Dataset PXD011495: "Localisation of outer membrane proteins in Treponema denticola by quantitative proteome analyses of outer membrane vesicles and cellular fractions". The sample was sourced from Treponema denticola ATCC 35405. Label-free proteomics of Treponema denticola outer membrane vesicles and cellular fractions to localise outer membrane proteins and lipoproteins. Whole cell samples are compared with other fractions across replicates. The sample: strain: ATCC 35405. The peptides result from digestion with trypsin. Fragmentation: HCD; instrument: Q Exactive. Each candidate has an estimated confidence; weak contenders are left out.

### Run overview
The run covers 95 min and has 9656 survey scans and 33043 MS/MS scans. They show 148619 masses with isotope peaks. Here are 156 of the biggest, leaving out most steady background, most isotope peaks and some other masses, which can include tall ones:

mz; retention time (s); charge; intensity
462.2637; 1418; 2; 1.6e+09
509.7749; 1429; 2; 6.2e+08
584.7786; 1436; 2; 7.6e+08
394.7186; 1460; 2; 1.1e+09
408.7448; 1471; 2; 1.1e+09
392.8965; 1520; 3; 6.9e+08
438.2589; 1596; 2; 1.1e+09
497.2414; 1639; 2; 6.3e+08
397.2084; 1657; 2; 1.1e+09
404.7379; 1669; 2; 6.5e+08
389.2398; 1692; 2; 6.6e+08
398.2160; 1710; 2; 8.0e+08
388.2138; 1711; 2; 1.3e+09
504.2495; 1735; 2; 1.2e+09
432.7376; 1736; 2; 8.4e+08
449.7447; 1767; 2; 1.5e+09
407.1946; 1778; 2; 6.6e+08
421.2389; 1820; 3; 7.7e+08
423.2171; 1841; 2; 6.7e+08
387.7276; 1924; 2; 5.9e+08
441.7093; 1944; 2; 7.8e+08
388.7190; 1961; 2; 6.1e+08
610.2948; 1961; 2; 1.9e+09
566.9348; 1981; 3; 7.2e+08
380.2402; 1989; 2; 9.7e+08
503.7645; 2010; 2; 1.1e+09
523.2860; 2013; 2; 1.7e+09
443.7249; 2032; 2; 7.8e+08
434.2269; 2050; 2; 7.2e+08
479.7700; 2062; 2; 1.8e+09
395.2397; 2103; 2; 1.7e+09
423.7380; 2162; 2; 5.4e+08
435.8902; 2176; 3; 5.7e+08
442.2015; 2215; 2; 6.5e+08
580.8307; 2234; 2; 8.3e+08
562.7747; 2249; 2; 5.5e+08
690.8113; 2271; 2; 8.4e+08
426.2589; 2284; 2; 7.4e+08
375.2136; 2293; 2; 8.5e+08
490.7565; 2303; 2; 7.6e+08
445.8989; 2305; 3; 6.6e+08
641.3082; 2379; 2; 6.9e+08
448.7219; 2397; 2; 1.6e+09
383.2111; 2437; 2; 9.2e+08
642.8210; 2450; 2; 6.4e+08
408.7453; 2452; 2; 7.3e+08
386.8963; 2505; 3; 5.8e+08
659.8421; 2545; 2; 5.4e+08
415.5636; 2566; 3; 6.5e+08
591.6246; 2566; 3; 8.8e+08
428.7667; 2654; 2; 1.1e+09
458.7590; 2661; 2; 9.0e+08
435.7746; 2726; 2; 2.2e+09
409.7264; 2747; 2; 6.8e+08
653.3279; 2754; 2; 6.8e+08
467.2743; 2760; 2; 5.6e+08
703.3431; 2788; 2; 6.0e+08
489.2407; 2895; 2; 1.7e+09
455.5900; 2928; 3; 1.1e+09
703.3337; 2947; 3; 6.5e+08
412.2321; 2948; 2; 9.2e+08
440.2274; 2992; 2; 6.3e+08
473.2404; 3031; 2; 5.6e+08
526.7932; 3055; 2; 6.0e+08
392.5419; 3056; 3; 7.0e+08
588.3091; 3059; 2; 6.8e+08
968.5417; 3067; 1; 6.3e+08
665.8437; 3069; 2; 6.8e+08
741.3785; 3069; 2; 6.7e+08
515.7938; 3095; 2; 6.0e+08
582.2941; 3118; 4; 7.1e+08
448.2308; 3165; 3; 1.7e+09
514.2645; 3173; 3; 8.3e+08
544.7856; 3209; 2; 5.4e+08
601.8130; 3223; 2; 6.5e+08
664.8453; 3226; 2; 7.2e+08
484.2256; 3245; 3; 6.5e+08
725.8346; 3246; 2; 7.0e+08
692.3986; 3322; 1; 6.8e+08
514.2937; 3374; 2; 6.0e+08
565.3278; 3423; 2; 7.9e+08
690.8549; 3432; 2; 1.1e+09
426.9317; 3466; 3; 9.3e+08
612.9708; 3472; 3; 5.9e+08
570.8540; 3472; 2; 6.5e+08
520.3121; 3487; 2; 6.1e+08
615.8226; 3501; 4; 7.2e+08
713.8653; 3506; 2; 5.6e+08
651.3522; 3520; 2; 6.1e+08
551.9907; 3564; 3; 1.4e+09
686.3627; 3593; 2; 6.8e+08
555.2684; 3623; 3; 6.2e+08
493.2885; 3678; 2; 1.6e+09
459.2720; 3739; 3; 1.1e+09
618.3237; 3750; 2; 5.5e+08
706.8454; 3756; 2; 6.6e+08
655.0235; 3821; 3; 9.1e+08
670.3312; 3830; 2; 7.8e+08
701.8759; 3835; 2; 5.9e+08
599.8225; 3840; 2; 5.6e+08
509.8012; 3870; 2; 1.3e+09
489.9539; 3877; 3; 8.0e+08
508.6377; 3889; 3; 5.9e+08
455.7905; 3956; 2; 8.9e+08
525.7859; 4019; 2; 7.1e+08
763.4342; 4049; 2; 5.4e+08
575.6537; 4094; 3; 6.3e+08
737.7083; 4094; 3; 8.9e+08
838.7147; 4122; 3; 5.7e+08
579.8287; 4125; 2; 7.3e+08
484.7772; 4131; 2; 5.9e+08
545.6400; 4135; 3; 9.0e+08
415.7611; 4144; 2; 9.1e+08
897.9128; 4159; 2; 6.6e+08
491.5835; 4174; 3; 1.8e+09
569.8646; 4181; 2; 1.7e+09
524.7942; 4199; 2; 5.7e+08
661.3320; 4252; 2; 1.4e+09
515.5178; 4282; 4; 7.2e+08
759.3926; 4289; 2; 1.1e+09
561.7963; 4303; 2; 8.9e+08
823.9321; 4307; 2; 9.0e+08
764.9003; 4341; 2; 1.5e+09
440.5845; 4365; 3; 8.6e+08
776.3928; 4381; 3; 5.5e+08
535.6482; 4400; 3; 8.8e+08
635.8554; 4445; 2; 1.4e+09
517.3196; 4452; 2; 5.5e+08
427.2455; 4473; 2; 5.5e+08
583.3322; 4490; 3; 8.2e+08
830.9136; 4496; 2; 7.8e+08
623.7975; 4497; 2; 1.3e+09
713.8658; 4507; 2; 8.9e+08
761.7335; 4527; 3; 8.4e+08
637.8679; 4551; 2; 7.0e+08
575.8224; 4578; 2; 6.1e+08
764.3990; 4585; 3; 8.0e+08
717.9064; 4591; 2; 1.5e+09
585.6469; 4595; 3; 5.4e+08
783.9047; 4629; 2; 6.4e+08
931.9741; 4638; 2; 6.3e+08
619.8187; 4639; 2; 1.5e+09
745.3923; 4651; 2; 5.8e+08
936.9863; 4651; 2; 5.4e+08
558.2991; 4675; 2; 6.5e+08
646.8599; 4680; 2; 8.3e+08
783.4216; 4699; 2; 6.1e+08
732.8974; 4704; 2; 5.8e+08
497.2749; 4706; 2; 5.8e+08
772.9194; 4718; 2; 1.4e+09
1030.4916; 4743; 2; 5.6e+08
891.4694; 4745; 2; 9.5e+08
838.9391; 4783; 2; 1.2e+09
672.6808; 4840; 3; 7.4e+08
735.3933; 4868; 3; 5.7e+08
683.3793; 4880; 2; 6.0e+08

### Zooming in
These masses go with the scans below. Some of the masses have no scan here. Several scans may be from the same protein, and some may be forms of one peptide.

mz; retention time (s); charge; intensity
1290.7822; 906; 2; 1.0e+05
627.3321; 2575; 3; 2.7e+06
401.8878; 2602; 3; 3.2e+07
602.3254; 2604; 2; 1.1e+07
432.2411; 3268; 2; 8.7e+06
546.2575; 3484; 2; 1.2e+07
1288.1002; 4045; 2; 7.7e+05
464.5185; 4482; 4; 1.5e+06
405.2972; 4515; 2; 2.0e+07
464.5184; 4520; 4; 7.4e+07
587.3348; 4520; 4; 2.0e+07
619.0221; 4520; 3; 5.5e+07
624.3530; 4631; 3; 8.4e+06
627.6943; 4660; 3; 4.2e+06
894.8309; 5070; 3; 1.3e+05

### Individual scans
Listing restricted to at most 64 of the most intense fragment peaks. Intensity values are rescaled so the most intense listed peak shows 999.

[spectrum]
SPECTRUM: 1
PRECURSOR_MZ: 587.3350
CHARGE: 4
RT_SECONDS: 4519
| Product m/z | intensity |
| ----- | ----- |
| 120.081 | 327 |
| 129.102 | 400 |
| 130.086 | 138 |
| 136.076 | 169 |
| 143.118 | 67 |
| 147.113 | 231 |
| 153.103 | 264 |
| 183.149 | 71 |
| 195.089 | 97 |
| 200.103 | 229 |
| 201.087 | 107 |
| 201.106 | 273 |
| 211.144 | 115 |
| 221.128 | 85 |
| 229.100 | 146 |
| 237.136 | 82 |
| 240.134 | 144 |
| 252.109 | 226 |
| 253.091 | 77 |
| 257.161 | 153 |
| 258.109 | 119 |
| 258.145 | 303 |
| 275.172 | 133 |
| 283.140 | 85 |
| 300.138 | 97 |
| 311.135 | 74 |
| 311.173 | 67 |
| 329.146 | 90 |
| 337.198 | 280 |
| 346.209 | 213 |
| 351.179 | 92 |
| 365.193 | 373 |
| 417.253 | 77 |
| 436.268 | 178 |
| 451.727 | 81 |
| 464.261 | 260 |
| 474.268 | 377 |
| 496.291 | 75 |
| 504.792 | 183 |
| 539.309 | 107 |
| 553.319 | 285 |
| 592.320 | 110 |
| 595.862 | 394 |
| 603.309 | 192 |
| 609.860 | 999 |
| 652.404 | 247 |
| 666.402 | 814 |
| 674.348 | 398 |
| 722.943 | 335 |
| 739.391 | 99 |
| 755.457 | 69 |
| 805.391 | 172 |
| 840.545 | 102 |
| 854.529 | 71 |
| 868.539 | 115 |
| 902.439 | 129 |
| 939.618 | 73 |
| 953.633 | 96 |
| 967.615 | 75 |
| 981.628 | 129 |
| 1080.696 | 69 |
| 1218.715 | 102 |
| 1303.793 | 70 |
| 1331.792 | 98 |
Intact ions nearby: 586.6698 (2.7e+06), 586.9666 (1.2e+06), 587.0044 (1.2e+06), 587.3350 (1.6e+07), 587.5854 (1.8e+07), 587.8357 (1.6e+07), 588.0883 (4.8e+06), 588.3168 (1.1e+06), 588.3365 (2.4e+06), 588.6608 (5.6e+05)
Marked peaks: 120.081 (immonium F) | 129.102 (y1-H2O) | 130.086 (y1-NH3) | 143.118 (a2) | 147.113 (y1) | 153.103 (b2-H2O) | 183.149 (internal-PL-CO) | 195.089 (internal-GH) | 200.103 (internal-AQ) | 201.087 (internal-AE) | 201.106 (internal-PM-CO) | 211.144 (internal-PL) | 229.100 (internal-PM) | 237.136 (internal-HV) | 252.109 (internal-GGH) | 257.161 (y2-H2O) | 258.109 (internal-AEG) | 258.145 (y2-NH3) | 275.172 (y2) | 300.138 (internal-PMA) | 329.146 (internal-AEGA) | 337.198 (a4) | 346.209 (y3) | 351.179 (internal-GGHV) | 365.193 (b4) | 436.268 (a5) | 451.727 (y9^2) | 464.261 (b5) | 474.268 (y5) | 504.792 (b9^2) | 553.319 (b10^2) | 592.320 (b6) | 603.309 (y6) | 609.860 (b11^2) | 666.402 (b12^2) | 674.348 (y7) | 722.943 (b13^2) | 739.391 (b7) | 805.391 (y8) | 902.439 (y9) | 1218.715 (b11) | 1303.793 (a12) | 1331.792 (b12)
Shortlist:
* LGGHVQFIRPLILPMAEGAAQK - 99%
Source protein: Membrane protein, putative (TDE_0177, Q73RB4)

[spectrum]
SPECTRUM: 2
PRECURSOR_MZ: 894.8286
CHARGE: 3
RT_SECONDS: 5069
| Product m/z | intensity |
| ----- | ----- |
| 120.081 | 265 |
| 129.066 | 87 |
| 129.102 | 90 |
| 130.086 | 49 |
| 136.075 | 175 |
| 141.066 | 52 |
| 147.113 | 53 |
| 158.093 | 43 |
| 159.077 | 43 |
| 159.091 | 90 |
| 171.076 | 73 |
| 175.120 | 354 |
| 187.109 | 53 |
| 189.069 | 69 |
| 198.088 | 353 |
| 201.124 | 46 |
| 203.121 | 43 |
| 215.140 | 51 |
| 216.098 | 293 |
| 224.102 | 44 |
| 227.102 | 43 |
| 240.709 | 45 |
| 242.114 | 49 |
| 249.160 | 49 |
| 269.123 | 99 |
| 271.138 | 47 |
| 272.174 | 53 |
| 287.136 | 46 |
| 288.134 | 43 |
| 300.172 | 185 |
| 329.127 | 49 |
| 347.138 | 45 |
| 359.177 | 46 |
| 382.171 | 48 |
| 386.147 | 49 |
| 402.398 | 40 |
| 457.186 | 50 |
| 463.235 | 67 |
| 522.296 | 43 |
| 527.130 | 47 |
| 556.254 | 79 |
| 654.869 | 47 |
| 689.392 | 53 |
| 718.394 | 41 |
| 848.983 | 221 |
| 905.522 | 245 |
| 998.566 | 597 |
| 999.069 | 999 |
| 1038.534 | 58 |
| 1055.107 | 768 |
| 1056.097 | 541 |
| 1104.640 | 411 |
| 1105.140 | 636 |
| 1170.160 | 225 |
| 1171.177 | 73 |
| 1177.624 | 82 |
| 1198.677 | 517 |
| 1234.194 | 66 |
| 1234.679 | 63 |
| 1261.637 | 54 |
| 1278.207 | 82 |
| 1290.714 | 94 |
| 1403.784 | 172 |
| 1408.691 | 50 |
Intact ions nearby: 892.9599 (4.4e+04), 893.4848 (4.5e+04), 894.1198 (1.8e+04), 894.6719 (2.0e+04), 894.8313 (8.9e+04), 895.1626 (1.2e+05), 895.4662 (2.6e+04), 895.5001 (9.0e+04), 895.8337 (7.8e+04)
Marked peaks: 120.081 (immonium F) | 129.066 (b2) | 136.075 (immonium Y) | 141.066 (internal-AS-H2O) | 158.093 (y1-NH3) | 159.077 (internal-AS) | 159.091 (immonium W) | 175.120 (y1) | 189.069 (internal-GM) | 198.088 (b3-H2O) | 201.124 (internal-SI) | 215.140 (internal-TI) | 216.098 (b3) | 269.123 (b4-H2O) | 272.174 (internal-IW-CO) | 287.136 (b4) | 300.172 (internal-IW) | 347.138 (internal-SAGM) | 359.177 (internal-AGMV) | 457.186 (b6-H2O) | 463.235 (internal-WLY) | 556.254 (b7-H2O) | 848.983 (y14^2) | 905.522 (y15^2) | 998.566 (y16^2) | 999.069 (y16^2 M+1) | 1038.534 (y9) | 1055.107 (y17^2) | 1104.640 (y18^2) | 1105.140 (y18^2 M+1) | 1170.160 (y19^2) | 1177.624 (y10-NH3) | 1198.677 (y20^2) | 1234.194 (y21^2) | 1290.714 (y11-NH3) | 1403.784 (y12-NH3)
Shortlist:
* GASAGMVIWLYILIRTIAC[Carbamidomethyl]AFSIR - 99%
Source protein: Membrane protein, putative (TDE_0177, Q73RB4)

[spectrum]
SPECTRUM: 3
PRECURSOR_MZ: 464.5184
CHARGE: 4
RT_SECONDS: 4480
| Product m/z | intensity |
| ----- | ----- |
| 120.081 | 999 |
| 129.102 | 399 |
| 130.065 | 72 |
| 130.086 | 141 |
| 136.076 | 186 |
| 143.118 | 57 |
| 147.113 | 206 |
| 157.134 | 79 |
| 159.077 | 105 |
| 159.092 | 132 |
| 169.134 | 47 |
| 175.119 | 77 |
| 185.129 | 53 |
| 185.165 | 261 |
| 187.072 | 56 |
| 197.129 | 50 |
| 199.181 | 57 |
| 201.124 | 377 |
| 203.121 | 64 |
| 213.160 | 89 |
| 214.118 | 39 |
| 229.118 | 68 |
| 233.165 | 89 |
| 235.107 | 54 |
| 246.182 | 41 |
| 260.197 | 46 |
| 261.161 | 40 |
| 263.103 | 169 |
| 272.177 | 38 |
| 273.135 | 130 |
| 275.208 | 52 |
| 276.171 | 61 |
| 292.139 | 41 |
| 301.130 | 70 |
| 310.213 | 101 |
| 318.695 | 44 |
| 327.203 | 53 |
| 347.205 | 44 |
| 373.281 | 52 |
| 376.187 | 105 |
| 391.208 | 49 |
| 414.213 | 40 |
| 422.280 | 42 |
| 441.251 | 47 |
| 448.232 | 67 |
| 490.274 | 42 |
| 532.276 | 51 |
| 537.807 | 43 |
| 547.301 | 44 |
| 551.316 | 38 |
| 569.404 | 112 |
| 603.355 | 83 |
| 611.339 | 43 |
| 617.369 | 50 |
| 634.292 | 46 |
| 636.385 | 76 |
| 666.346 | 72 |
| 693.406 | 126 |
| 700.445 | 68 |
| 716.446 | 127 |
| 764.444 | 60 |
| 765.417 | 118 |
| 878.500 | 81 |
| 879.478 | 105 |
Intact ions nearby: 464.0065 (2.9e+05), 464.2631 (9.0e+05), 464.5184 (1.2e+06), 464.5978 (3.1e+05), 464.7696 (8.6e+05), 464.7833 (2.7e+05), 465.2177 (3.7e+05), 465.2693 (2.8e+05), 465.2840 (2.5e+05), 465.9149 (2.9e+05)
Marked peaks: 120.081 (immonium F) | 129.102 (y1-H2O) | 130.086 (y1-NH3) | 147.113 (y1) | 246.182 (y2) | 318.695 (y6^2) | 347.205 (y7^2) | 376.187 (internal-DFL) | 391.208 (internal-PGHV) | 490.274 (b4) | 537.807 (b9-NH3^2) | 603.355 (b5) | 636.385 (y6) | 693.406 (y7) | 716.446 (b6) | 764.444 (y8) | 878.500 (y16^2) | 879.478 (y9)
Shortlist:
* VKDFLIIFDAGPGHVVK - 99%
Source protein: Lipoprotein (TDE_2054, Q73L12)
Further peaks fit a co-eluting peptide: IVNWLVDEFKK, charge 3, m/z 464.26; its peaks: 213.160 (b2) | 275.208 (y2) | 327.203 (b3) | 422.280 (y3) | 666.346 (y5) | 765.417 (y6)

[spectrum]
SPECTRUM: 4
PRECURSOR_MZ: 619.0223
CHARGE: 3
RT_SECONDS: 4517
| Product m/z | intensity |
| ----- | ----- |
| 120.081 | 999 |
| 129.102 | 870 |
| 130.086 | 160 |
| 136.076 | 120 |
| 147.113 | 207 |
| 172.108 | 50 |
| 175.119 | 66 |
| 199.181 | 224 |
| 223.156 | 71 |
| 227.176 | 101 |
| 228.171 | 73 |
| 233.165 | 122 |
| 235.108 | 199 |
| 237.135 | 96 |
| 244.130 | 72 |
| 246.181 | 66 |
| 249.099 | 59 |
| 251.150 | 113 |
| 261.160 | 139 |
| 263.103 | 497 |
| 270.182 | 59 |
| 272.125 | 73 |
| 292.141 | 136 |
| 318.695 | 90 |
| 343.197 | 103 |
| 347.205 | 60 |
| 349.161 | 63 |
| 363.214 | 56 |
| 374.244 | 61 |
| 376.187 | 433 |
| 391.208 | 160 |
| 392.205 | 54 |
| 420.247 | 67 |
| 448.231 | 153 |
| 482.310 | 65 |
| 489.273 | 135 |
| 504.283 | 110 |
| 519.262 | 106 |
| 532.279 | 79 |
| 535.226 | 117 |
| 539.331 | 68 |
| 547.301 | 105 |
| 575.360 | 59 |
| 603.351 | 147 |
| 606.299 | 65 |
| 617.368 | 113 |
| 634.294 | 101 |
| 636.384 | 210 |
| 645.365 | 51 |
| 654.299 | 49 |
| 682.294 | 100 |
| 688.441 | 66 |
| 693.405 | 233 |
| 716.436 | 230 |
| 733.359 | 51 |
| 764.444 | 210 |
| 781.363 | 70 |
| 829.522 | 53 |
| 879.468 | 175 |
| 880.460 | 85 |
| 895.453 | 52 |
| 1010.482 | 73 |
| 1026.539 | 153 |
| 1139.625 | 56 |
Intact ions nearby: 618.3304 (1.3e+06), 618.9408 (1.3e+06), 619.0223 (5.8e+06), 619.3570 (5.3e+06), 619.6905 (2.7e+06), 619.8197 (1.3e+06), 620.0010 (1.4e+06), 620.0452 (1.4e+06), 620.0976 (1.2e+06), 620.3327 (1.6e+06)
The same neutral mass as scan 3, in a different charge state. Recurring here: that scan's y1, y2, y6, y6^2, y7, y7^2, y8 and y9.
Marked peaks: 120.081 (immonium F) | 129.102 (y1-H2O) | 130.086 (y1-NH3) | 147.113 (y1) | 228.171 (b2) | 246.181 (y2) | 292.141 (internal-PGH) | 318.695 (y6^2) | 343.197 (b3) | 347.205 (y7^2) | 349.161 (internal-GPGH) | 374.244 (internal-FLI) | 376.187 (internal-DFL) | 391.208 (internal-PGHV) | 482.310 (y4) | 489.273 (internal-DFLI) | 504.283 (internal-KDFL) | 539.331 (y5) | 575.360 (a5) | 603.351 (b5) | 636.384 (y6) | 688.441 (a6) | 693.405 (y7) | 716.436 (b6) | 764.444 (y8) | 829.522 (b7) | 879.468 (y9) | 1026.539 (y10) | 1139.625 (y11)
Shortlist:
* VKDFLIIFDAGPGHVVK - 99%
Source protein: Lipoprotein (TDE_2054, Q73L12)

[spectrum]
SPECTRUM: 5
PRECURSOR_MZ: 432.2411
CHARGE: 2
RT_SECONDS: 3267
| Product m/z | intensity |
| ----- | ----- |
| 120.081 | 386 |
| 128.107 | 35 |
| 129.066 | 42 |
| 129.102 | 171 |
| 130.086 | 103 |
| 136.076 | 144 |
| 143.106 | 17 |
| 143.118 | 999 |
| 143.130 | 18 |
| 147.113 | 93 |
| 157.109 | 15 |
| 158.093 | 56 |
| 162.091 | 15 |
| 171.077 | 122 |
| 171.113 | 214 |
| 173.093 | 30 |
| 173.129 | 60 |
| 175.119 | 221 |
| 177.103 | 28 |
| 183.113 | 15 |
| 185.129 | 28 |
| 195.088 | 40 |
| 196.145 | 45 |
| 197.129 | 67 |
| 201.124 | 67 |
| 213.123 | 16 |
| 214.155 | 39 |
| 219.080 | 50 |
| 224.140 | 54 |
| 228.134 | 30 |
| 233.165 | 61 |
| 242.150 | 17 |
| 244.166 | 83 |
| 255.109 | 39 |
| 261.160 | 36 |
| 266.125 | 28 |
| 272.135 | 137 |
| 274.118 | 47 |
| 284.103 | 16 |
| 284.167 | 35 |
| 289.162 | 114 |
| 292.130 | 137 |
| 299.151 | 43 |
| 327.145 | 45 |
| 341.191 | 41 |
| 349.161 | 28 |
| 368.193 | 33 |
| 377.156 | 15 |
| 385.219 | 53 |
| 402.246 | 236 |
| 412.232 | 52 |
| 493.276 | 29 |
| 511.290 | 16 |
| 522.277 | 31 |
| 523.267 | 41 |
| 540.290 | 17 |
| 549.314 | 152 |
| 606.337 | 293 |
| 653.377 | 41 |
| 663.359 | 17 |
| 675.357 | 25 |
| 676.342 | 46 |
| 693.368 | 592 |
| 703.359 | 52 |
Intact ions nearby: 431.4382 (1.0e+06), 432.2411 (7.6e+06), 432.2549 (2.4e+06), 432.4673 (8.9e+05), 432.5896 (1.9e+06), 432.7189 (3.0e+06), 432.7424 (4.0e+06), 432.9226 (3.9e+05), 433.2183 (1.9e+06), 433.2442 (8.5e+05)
Marked peaks: 120.081 (immonium F) | 143.118 (a2) | 157.109 (y1-H2O) | 158.093 (y1-NH3) | 171.113 (b2) | 173.129 (internal-LS-CO) | 175.119 (y1) | 183.113 (internal-LS-H2O) | 201.124 (internal-LS) | 228.134 (internal-LN) | 233.165 (internal-FL-CO) | 261.160 (internal-FL) | 272.135 (y2-NH3) | 274.118 (internal-SGF-H2O) | 289.162 (y2) | 292.130 (internal-SGF) | 385.219 (y3-NH3) | 402.246 (y3) | 549.314 (y4) | 606.337 (y5) | 675.357 (y6-H2O) | 676.342 (y6-NH3) | 693.368 (y6)
Shortlist:
* GLSGFLNR - 99%
Source protein: Patatin family protein (TDE_0958, Q73P41)

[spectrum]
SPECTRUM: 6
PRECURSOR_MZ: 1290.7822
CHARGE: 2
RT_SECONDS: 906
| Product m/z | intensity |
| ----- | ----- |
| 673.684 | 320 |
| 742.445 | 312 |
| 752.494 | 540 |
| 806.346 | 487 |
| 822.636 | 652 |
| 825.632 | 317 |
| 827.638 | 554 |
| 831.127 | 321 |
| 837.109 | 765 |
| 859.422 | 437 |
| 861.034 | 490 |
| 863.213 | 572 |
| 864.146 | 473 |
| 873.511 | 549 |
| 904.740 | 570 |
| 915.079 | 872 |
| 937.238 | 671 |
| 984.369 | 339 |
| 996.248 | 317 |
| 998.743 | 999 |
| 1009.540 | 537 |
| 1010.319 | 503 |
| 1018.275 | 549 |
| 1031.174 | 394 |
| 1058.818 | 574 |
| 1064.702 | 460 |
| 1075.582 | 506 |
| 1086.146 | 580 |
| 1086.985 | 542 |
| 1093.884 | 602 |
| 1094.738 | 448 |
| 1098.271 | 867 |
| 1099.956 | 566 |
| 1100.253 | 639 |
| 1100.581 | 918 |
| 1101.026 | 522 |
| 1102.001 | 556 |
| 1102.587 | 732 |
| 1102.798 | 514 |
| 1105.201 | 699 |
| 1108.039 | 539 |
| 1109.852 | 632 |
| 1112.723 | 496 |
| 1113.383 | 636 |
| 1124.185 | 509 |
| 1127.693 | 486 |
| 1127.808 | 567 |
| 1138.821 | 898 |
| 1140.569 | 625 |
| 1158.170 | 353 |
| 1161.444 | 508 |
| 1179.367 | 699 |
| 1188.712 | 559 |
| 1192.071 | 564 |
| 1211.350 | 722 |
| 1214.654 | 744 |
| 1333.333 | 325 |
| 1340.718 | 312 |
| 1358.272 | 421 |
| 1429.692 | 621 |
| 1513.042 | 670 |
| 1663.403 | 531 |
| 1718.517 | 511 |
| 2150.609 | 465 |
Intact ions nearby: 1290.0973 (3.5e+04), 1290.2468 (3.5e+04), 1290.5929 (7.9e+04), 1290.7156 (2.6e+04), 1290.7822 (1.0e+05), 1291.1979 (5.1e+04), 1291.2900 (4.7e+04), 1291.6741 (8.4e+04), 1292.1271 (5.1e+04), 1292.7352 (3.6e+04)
Marked peaks: none
Shortlist: none found

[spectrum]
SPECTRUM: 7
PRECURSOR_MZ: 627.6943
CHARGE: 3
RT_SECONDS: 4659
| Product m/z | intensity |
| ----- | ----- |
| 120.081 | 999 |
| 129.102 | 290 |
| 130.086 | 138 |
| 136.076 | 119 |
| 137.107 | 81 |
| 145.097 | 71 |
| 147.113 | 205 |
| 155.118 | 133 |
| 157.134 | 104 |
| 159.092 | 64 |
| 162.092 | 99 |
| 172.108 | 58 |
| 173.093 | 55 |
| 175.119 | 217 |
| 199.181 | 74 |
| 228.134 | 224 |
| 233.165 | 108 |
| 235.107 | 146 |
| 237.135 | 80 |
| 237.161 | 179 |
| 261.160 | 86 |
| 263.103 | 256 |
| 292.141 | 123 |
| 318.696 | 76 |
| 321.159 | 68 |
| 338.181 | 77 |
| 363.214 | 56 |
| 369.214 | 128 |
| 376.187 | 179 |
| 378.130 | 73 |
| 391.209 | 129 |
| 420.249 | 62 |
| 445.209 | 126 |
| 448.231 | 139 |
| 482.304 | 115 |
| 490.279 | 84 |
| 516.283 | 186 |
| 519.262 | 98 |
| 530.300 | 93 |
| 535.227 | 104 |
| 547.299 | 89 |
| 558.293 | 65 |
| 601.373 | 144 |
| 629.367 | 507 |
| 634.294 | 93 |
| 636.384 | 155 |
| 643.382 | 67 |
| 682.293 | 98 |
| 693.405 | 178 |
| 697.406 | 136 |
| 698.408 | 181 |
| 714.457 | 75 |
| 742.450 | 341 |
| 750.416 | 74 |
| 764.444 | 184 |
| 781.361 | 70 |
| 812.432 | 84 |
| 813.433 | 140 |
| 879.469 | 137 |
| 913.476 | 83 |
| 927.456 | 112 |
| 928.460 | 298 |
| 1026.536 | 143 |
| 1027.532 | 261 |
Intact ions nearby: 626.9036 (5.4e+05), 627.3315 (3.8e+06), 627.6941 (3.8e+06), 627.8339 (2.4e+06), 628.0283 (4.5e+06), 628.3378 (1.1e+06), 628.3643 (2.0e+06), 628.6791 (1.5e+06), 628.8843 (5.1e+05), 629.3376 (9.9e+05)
Compared with scan 4, this peptide measures about 26.02 Da heavier. Shared peaks include scan 4's y1, y4, y6, y6^2, y7, y8, y9 and y10. Shifted by that mass: scan 4's b3 to 369.214, b5 to 629.367, b6 to 742.450.
Marked peaks: 120.081 (immonium F) | 129.102 (y1-H2O) | 130.086 (y1-NH3) | 147.113 (y1) | 237.161 (b2-NH3) | 292.141 (internal-PGH) | 318.696 (y6^2) | 363.214 (b6-NH3^2) | 369.214 (b3) | 376.187 (internal-DFL) | 391.209 (internal-PGHV) | 482.304 (y4) | 490.279 (internal-PGHVV) | 516.283 (b4) | 601.373 (a5) | 629.367 (b5) | 636.384 (y6) | 693.405 (y7) | 714.457 (a6) | 742.450 (b6) | 764.444 (y8) | 879.469 (y9) | 1026.536 (y10)
Shortlist:
* [Delta:H(2)C(2)]-VKDFLIIFDAGPGHVVK - 90%
Source protein: Lipoprotein (TDE_2054, Q73L12)

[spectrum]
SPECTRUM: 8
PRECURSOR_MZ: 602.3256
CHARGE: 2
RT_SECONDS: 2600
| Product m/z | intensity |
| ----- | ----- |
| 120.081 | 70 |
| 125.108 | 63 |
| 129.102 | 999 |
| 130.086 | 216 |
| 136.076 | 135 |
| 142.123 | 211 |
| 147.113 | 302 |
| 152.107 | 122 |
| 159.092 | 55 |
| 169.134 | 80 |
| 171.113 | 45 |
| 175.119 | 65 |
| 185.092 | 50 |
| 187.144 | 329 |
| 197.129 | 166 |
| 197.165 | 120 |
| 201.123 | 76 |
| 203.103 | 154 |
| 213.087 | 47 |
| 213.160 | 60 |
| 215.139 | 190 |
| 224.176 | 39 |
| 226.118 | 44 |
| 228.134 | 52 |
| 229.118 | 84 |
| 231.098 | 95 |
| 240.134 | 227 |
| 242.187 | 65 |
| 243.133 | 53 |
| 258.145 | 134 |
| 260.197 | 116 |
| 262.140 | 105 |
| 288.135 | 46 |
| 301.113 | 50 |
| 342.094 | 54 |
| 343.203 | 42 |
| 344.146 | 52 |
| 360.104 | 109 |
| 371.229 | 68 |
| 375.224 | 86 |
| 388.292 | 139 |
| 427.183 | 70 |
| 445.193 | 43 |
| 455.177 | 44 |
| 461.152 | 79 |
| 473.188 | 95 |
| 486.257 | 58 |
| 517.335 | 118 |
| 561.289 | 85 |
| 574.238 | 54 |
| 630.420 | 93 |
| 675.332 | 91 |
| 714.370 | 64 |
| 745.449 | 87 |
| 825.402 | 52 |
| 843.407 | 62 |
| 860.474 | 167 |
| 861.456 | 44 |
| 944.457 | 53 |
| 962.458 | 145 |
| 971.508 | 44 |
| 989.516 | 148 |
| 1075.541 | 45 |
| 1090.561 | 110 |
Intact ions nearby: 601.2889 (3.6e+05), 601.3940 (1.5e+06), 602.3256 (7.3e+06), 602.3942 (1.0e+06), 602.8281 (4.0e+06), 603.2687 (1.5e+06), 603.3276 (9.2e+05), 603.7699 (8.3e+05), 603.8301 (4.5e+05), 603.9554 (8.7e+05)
Marked peaks: 129.102 (y1-H2O) | 130.086 (y1-NH3) | 147.113 (y1) | 187.144 (a2) | 197.129 (b2-H2O) | 215.139 (b2) | 242.187 (y2-H2O) | 260.197 (y2) | 342.094 (internal-EDD-H2O) | 344.146 (internal-DDI) | 360.104 (internal-EDD) | 371.229 (internal-IEK) | 388.292 (y3) | 461.152 (internal-TEDD) | 473.188 (internal-EDDI) | 486.257 (y8-H2O^2) | 517.335 (y4) | 574.238 (b5) | 630.420 (y5) | 745.449 (y6) | 860.474 (y7) | 944.457 (b8) | 971.508 (y8-H2O) | 989.516 (y8) | 1090.561 (y9)
Shortlist:
* LTEDDIEKIK - 99%
Source protein: Membrane protein, putative (TDE_0177, Q73RB4)

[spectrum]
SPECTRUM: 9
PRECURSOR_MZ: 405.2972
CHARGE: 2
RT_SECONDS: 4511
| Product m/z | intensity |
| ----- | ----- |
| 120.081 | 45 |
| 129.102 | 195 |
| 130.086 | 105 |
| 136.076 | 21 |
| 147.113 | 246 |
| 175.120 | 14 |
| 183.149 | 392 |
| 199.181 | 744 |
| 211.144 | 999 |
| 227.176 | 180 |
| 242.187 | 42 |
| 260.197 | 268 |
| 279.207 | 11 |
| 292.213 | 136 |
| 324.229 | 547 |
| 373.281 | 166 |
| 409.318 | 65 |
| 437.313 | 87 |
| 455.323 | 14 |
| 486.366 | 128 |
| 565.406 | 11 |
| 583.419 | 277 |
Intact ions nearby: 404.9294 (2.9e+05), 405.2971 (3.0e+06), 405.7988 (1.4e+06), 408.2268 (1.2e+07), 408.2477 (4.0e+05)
Marked peaks: 129.102 (y1-H2O) | 130.086 (y1-NH3) | 147.113 (y1) | 183.149 (internal-LP-CO) | 199.181 (a2) | 211.144 (internal-LP) | 227.176 (b2) | 242.187 (y2-H2O) | 260.197 (y2) | 292.213 (y5^2) | 324.229 (b3) | 373.281 (y3) | 409.318 (a4) | 437.313 (b4) | 486.366 (y4) | 583.419 (y5)
Shortlist:
* LLPLILK - 98%
Source protein: Uncharacterized protein (TDE_1941, Q73LC4)

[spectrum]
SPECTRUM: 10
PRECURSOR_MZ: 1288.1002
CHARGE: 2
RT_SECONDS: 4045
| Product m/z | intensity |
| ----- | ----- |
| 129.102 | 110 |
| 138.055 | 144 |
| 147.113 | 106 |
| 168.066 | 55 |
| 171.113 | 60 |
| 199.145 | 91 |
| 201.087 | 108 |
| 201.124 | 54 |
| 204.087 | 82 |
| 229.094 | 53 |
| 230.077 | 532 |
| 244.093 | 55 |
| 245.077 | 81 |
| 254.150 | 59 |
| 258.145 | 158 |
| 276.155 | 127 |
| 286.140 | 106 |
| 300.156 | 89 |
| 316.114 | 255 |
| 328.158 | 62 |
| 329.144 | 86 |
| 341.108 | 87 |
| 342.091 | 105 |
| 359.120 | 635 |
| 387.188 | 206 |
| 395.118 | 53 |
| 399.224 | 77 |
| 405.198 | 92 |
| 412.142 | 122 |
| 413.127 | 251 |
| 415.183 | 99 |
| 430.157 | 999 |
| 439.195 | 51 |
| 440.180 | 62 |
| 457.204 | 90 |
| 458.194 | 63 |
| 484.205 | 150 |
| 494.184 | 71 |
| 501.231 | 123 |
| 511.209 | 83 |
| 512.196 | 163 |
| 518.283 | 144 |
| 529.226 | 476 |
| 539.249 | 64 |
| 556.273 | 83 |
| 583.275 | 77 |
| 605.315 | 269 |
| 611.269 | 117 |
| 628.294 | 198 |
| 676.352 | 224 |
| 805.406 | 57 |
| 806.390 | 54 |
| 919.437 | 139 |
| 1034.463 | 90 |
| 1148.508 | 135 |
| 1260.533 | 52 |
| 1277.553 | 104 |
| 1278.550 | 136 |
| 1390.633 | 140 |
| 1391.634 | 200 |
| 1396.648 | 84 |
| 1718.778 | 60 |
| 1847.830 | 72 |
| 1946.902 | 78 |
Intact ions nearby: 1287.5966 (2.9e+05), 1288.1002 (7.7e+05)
Marked peaks: 129.102 (y1-H2O) | 147.113 (y1) | 171.113 (internal-AV) | 199.145 (internal-VV) | 201.087 (internal-EA) | 201.124 (internal-SL) | 230.077 (b2) | 244.093 (internal-EN) | 245.077 (internal-DE) | 258.145 (y2-H2O) | 276.155 (y2) | 300.156 (internal-EAV) | 316.114 (internal-DEA) | 329.144 (internal-N[Deamidated]NV) | 341.108 (b3-H2O) | 342.091 (b3-NH3) | 359.120 (b3) | 387.188 (y3-H2O) | 399.224 (internal-EAVV) | 405.198 (y3) | 412.142 (b4-H2O) | 413.127 (b4-NH3) | 415.183 (internal-DEAV) | 430.157 (b4) | 501.231 (a5) | 512.196 (b5-NH3) | 518.283 (y4) | 529.226 (b5) | 605.315 (y5) | 611.269 (b6-NH3) | 628.294 (b6) | 676.352 (y6) | 919.437 (y8) | 1034.463 (y9) | 1148.508 (y10) | 1260.533 (y11-NH3) | 1277.553 (y11) | 1278.550 (y11 M+1) | 1390.633 (y12) | 1391.634 (y12 M+1) | 1718.778 (y15) | 1847.830 (y16)
Shortlist:
* NDEAVVVEN[Deamidated]NVLENDNEASLEEK picked at isotope +1 - 45%
* NDEAVVVENN[Deamidated]VLENDNEASLEEK picked at isotope +1 - 35%
* NDEAVVVENNVLENDNEASLEEK picked at isotope +2 - 10%
A deamidated peptide is hard to tell from a heavier isotope of the unmodified one.
Source protein: Uncharacterized protein (TDE_1941, Q73LC4)

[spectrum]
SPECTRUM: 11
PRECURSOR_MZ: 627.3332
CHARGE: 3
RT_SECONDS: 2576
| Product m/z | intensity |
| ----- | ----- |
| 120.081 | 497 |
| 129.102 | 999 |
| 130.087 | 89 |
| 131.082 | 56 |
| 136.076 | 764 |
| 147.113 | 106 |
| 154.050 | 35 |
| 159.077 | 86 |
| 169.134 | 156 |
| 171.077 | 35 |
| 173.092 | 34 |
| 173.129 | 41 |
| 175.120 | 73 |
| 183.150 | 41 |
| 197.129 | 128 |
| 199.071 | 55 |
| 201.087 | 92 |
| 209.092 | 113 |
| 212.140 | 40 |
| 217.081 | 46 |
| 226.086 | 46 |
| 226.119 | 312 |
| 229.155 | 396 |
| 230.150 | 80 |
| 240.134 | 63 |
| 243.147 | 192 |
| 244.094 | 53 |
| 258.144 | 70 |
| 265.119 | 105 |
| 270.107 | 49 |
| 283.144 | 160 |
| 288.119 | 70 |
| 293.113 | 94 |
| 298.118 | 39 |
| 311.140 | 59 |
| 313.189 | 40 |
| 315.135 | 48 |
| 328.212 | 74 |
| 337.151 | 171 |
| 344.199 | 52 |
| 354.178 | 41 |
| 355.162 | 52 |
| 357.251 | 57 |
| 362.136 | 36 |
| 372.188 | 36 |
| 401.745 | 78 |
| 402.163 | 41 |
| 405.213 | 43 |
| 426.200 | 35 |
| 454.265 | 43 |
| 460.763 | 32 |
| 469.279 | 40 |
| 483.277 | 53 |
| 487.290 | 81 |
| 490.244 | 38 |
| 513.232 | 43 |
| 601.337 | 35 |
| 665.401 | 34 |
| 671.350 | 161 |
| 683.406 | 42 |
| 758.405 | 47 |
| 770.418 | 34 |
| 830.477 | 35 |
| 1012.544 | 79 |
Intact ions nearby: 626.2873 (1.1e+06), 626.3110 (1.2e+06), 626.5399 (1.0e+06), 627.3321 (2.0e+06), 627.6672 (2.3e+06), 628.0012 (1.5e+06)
Marked peaks: 120.081 (immonium F) | 136.076 (immonium Y) | 212.140 (b2-H2O) | 229.155 (y2) | 230.150 (b2) | 270.107 (internal-ESA-H2O) | 288.119 (internal-ESA) | 344.199 (internal-PVF) | 354.178 (internal-ENK-H2O) | 357.251 (y3) | 372.188 (internal-ENK) | 402.163 (internal-SAEN) | 454.265 (y4-NH3) | 469.279 (b4-H2O) | 487.290 (b4) | 665.401 (b6-H2O) | 683.406 (b6) | 758.405 (y7) | 830.477 (b7)
Shortlist:
* TKKEPVFYESAENKPI - 90%
Source protein: Mechanosensitive ion channel family protein (TDE_2295, Q73KC3)

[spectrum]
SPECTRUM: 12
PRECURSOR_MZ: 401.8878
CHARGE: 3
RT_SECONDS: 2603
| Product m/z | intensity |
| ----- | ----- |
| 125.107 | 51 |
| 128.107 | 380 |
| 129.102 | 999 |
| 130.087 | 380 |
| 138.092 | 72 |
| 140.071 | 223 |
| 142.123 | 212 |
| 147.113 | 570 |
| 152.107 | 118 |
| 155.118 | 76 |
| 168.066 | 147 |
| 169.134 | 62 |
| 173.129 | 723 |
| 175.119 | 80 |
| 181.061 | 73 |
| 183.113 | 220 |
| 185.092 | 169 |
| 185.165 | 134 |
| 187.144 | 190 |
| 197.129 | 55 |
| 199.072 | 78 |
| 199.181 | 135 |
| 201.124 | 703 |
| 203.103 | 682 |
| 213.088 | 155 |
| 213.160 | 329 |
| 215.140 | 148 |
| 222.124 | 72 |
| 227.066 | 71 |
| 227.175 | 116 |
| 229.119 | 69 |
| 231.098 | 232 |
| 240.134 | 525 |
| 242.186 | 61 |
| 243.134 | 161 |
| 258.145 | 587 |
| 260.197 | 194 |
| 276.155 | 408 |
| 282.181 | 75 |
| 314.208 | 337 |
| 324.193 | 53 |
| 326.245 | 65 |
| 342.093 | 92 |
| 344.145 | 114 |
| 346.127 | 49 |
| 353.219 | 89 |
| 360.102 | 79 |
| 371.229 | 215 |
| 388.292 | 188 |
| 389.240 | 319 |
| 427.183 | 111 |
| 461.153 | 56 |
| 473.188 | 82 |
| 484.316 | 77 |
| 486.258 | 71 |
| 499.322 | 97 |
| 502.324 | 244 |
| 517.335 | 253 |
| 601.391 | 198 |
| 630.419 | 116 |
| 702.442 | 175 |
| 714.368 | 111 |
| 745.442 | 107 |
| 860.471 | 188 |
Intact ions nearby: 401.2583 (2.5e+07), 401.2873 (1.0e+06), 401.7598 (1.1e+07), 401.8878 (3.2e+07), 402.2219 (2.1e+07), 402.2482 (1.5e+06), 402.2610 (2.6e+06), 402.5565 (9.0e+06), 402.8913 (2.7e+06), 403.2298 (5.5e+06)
The same neutral mass as scan 8, at another charge and at about the same time. Shared peaks include scan 8's b2, y1, y2, y3, y4, y5, y6 and y7.
Marked peaks: 129.102 (y1-H2O) | 130.087 (y1-NH3) | 147.113 (y1) | 187.144 (a2) | 197.129 (b2-H2O) | 215.140 (b2) | 242.186 (y2-H2O) | 260.197 (y2) | 388.292 (y3) | 486.258 (y8-H2O^2) | 499.322 (y4-H2O) | 517.335 (y4) | 630.419 (y5) | 745.442 (y6) | 860.471 (y7)
Shortlist:
* LTEDDIEKIK - 99%
Source protein: Membrane protein, putative (TDE_0177, Q73RB4)

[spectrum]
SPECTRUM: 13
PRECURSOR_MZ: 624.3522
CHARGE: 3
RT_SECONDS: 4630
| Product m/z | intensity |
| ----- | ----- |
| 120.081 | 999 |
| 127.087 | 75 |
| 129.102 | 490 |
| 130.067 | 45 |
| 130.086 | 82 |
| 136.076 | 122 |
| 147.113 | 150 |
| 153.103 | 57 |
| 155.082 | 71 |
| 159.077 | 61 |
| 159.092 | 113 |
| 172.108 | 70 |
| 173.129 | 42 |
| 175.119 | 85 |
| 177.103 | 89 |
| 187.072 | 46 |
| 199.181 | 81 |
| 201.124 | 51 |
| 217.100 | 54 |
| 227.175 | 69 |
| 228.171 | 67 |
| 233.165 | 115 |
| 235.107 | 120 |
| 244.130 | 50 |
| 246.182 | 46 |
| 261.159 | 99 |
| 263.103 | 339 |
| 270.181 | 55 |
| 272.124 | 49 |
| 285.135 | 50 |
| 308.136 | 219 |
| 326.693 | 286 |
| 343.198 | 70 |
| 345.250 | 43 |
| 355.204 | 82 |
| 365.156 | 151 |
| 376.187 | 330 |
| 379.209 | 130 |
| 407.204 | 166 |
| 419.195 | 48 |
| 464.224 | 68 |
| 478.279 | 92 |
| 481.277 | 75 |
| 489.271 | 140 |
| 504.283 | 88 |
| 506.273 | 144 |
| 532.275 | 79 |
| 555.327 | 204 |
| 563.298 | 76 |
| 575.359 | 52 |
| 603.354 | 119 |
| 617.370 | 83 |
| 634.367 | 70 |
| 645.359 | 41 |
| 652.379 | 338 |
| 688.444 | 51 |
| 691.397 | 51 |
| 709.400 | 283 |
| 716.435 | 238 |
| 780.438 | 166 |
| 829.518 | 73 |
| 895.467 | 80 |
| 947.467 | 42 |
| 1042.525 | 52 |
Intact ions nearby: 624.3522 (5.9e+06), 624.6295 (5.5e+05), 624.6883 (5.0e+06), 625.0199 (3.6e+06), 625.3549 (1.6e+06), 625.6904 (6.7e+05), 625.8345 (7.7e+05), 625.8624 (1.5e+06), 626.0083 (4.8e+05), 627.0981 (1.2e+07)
Marked peaks: 120.081 (immonium F) | 127.087 (internal-GP-CO) | 129.102 (y1-H2O) | 130.086 (y1-NH3) | 147.113 (y1) | 155.082 (internal-GP) | 159.077 (internal-DA-CO) | 173.129 (y3^2) | 187.072 (internal-DA) | 199.181 (internal-LI-CO) | 227.175 (internal-LI) | 228.171 (b2) | 233.165 (internal-FL-CO) | 235.107 (internal-DF-CO) | 244.130 (internal-KD) | 246.182 (y2) | 261.159 (internal-FL) | 263.103 (internal-DF) | 308.136 (internal-PGH[Oxidation]) | 326.693 (y6^2) | 343.198 (b3) | 345.250 (y3) | 355.204 (y7^2) | 365.156 (internal-GPGH[Oxidation]) | 376.187 (internal-DFL) | 407.204 (internal-PGH[Oxidation]V) | 481.277 (y4-NH3) | 489.271 (internal-DFLI) | 504.283 (internal-KDFL) | 506.273 (internal-PGH[Oxidation]VV) | 555.327 (y5) | 575.359 (a5) | 603.354 (b5) | 652.379 (y6) | 688.444 (a6) | 691.397 (y13^2) | 709.400 (y7) | 716.435 (b6) | 780.438 (y8) | 829.518 (b7) | 895.467 (y9) | 1042.525 (y10)
Shortlist:
* VKDFLIIFDAGPGH[Oxidation]VVK - 45%
* VKDFLIIFDAGP[Oxidation]GHVVK - 30%
The fragments leave the site open.
Source protein: Lipoprotein (TDE_2054, Q73L12), if the peptide is right

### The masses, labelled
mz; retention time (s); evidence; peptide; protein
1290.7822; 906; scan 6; unassigned; -
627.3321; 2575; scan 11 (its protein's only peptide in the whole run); TKKEPVFYESAENKPI; Mechanosensitive ion channel family protein (Q73KC3) (rests on one peptide)
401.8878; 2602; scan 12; LTEDDIEKIK; Membrane protein, putative (Q73RB4)
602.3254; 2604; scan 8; LTEDDIEKIK; Membrane protein, putative (Q73RB4)
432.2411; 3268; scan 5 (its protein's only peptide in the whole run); GLSGFLNR; Patatin family protein (Q73P41) (rests on one peptide)
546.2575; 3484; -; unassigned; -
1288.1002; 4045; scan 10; NDEAVVVEN[Deamidated]NVLENDNEASLEEK picked at isotope +1 (uncertain); Uncharacterized protein (Q73LC4)
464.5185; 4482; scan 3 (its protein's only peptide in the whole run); VKDFLIIFDAGPGHVVK; Lipoprotein (Q73L12) (rests on one peptide)
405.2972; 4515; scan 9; LLPLILK; Uncharacterized protein (Q73LC4)
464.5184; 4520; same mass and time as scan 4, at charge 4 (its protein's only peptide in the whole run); VKDFLIIFDAGPGHVVK; Lipoprotein (Q73L12) (rests on one peptide)
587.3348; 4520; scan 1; LGGHVQFIRPLILPMAEGAAQK; Membrane protein, putative (Q73RB4)
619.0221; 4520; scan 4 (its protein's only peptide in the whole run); VKDFLIIFDAGPGHVVK; Lipoprotein (Q73L12) (rests on one peptide)
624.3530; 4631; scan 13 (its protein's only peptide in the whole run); VKDFLIIFDAGPGH[Oxidation]VVK (only a guess); Lipoprotein (Q73L12), if the peptide is right (rests on one peptide)
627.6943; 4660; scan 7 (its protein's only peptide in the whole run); [Delta:H(2)C(2)]-VKDFLIIFDAGPGHVVK; Lipoprotein (Q73L12) (rests on one peptide)
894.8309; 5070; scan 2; GASAGMVIWLYILIRTIAC[Carbamidomethyl]AFSIR; Membrane protein, putative (Q73RB4)

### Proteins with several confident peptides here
- Scans 1, 2, 8 and 12: 3 peptides of Membrane protein, putative (TDE_0177, Q73RB4). These scans cover residues 89-134 and 138-147 of its 224 residues.
- Scans 9 and 10: 2 peptides of Uncharacterized protein (TDE_1941, Q73LC4). These scans cover residues 13-35 and 177-183 of its 926 residues.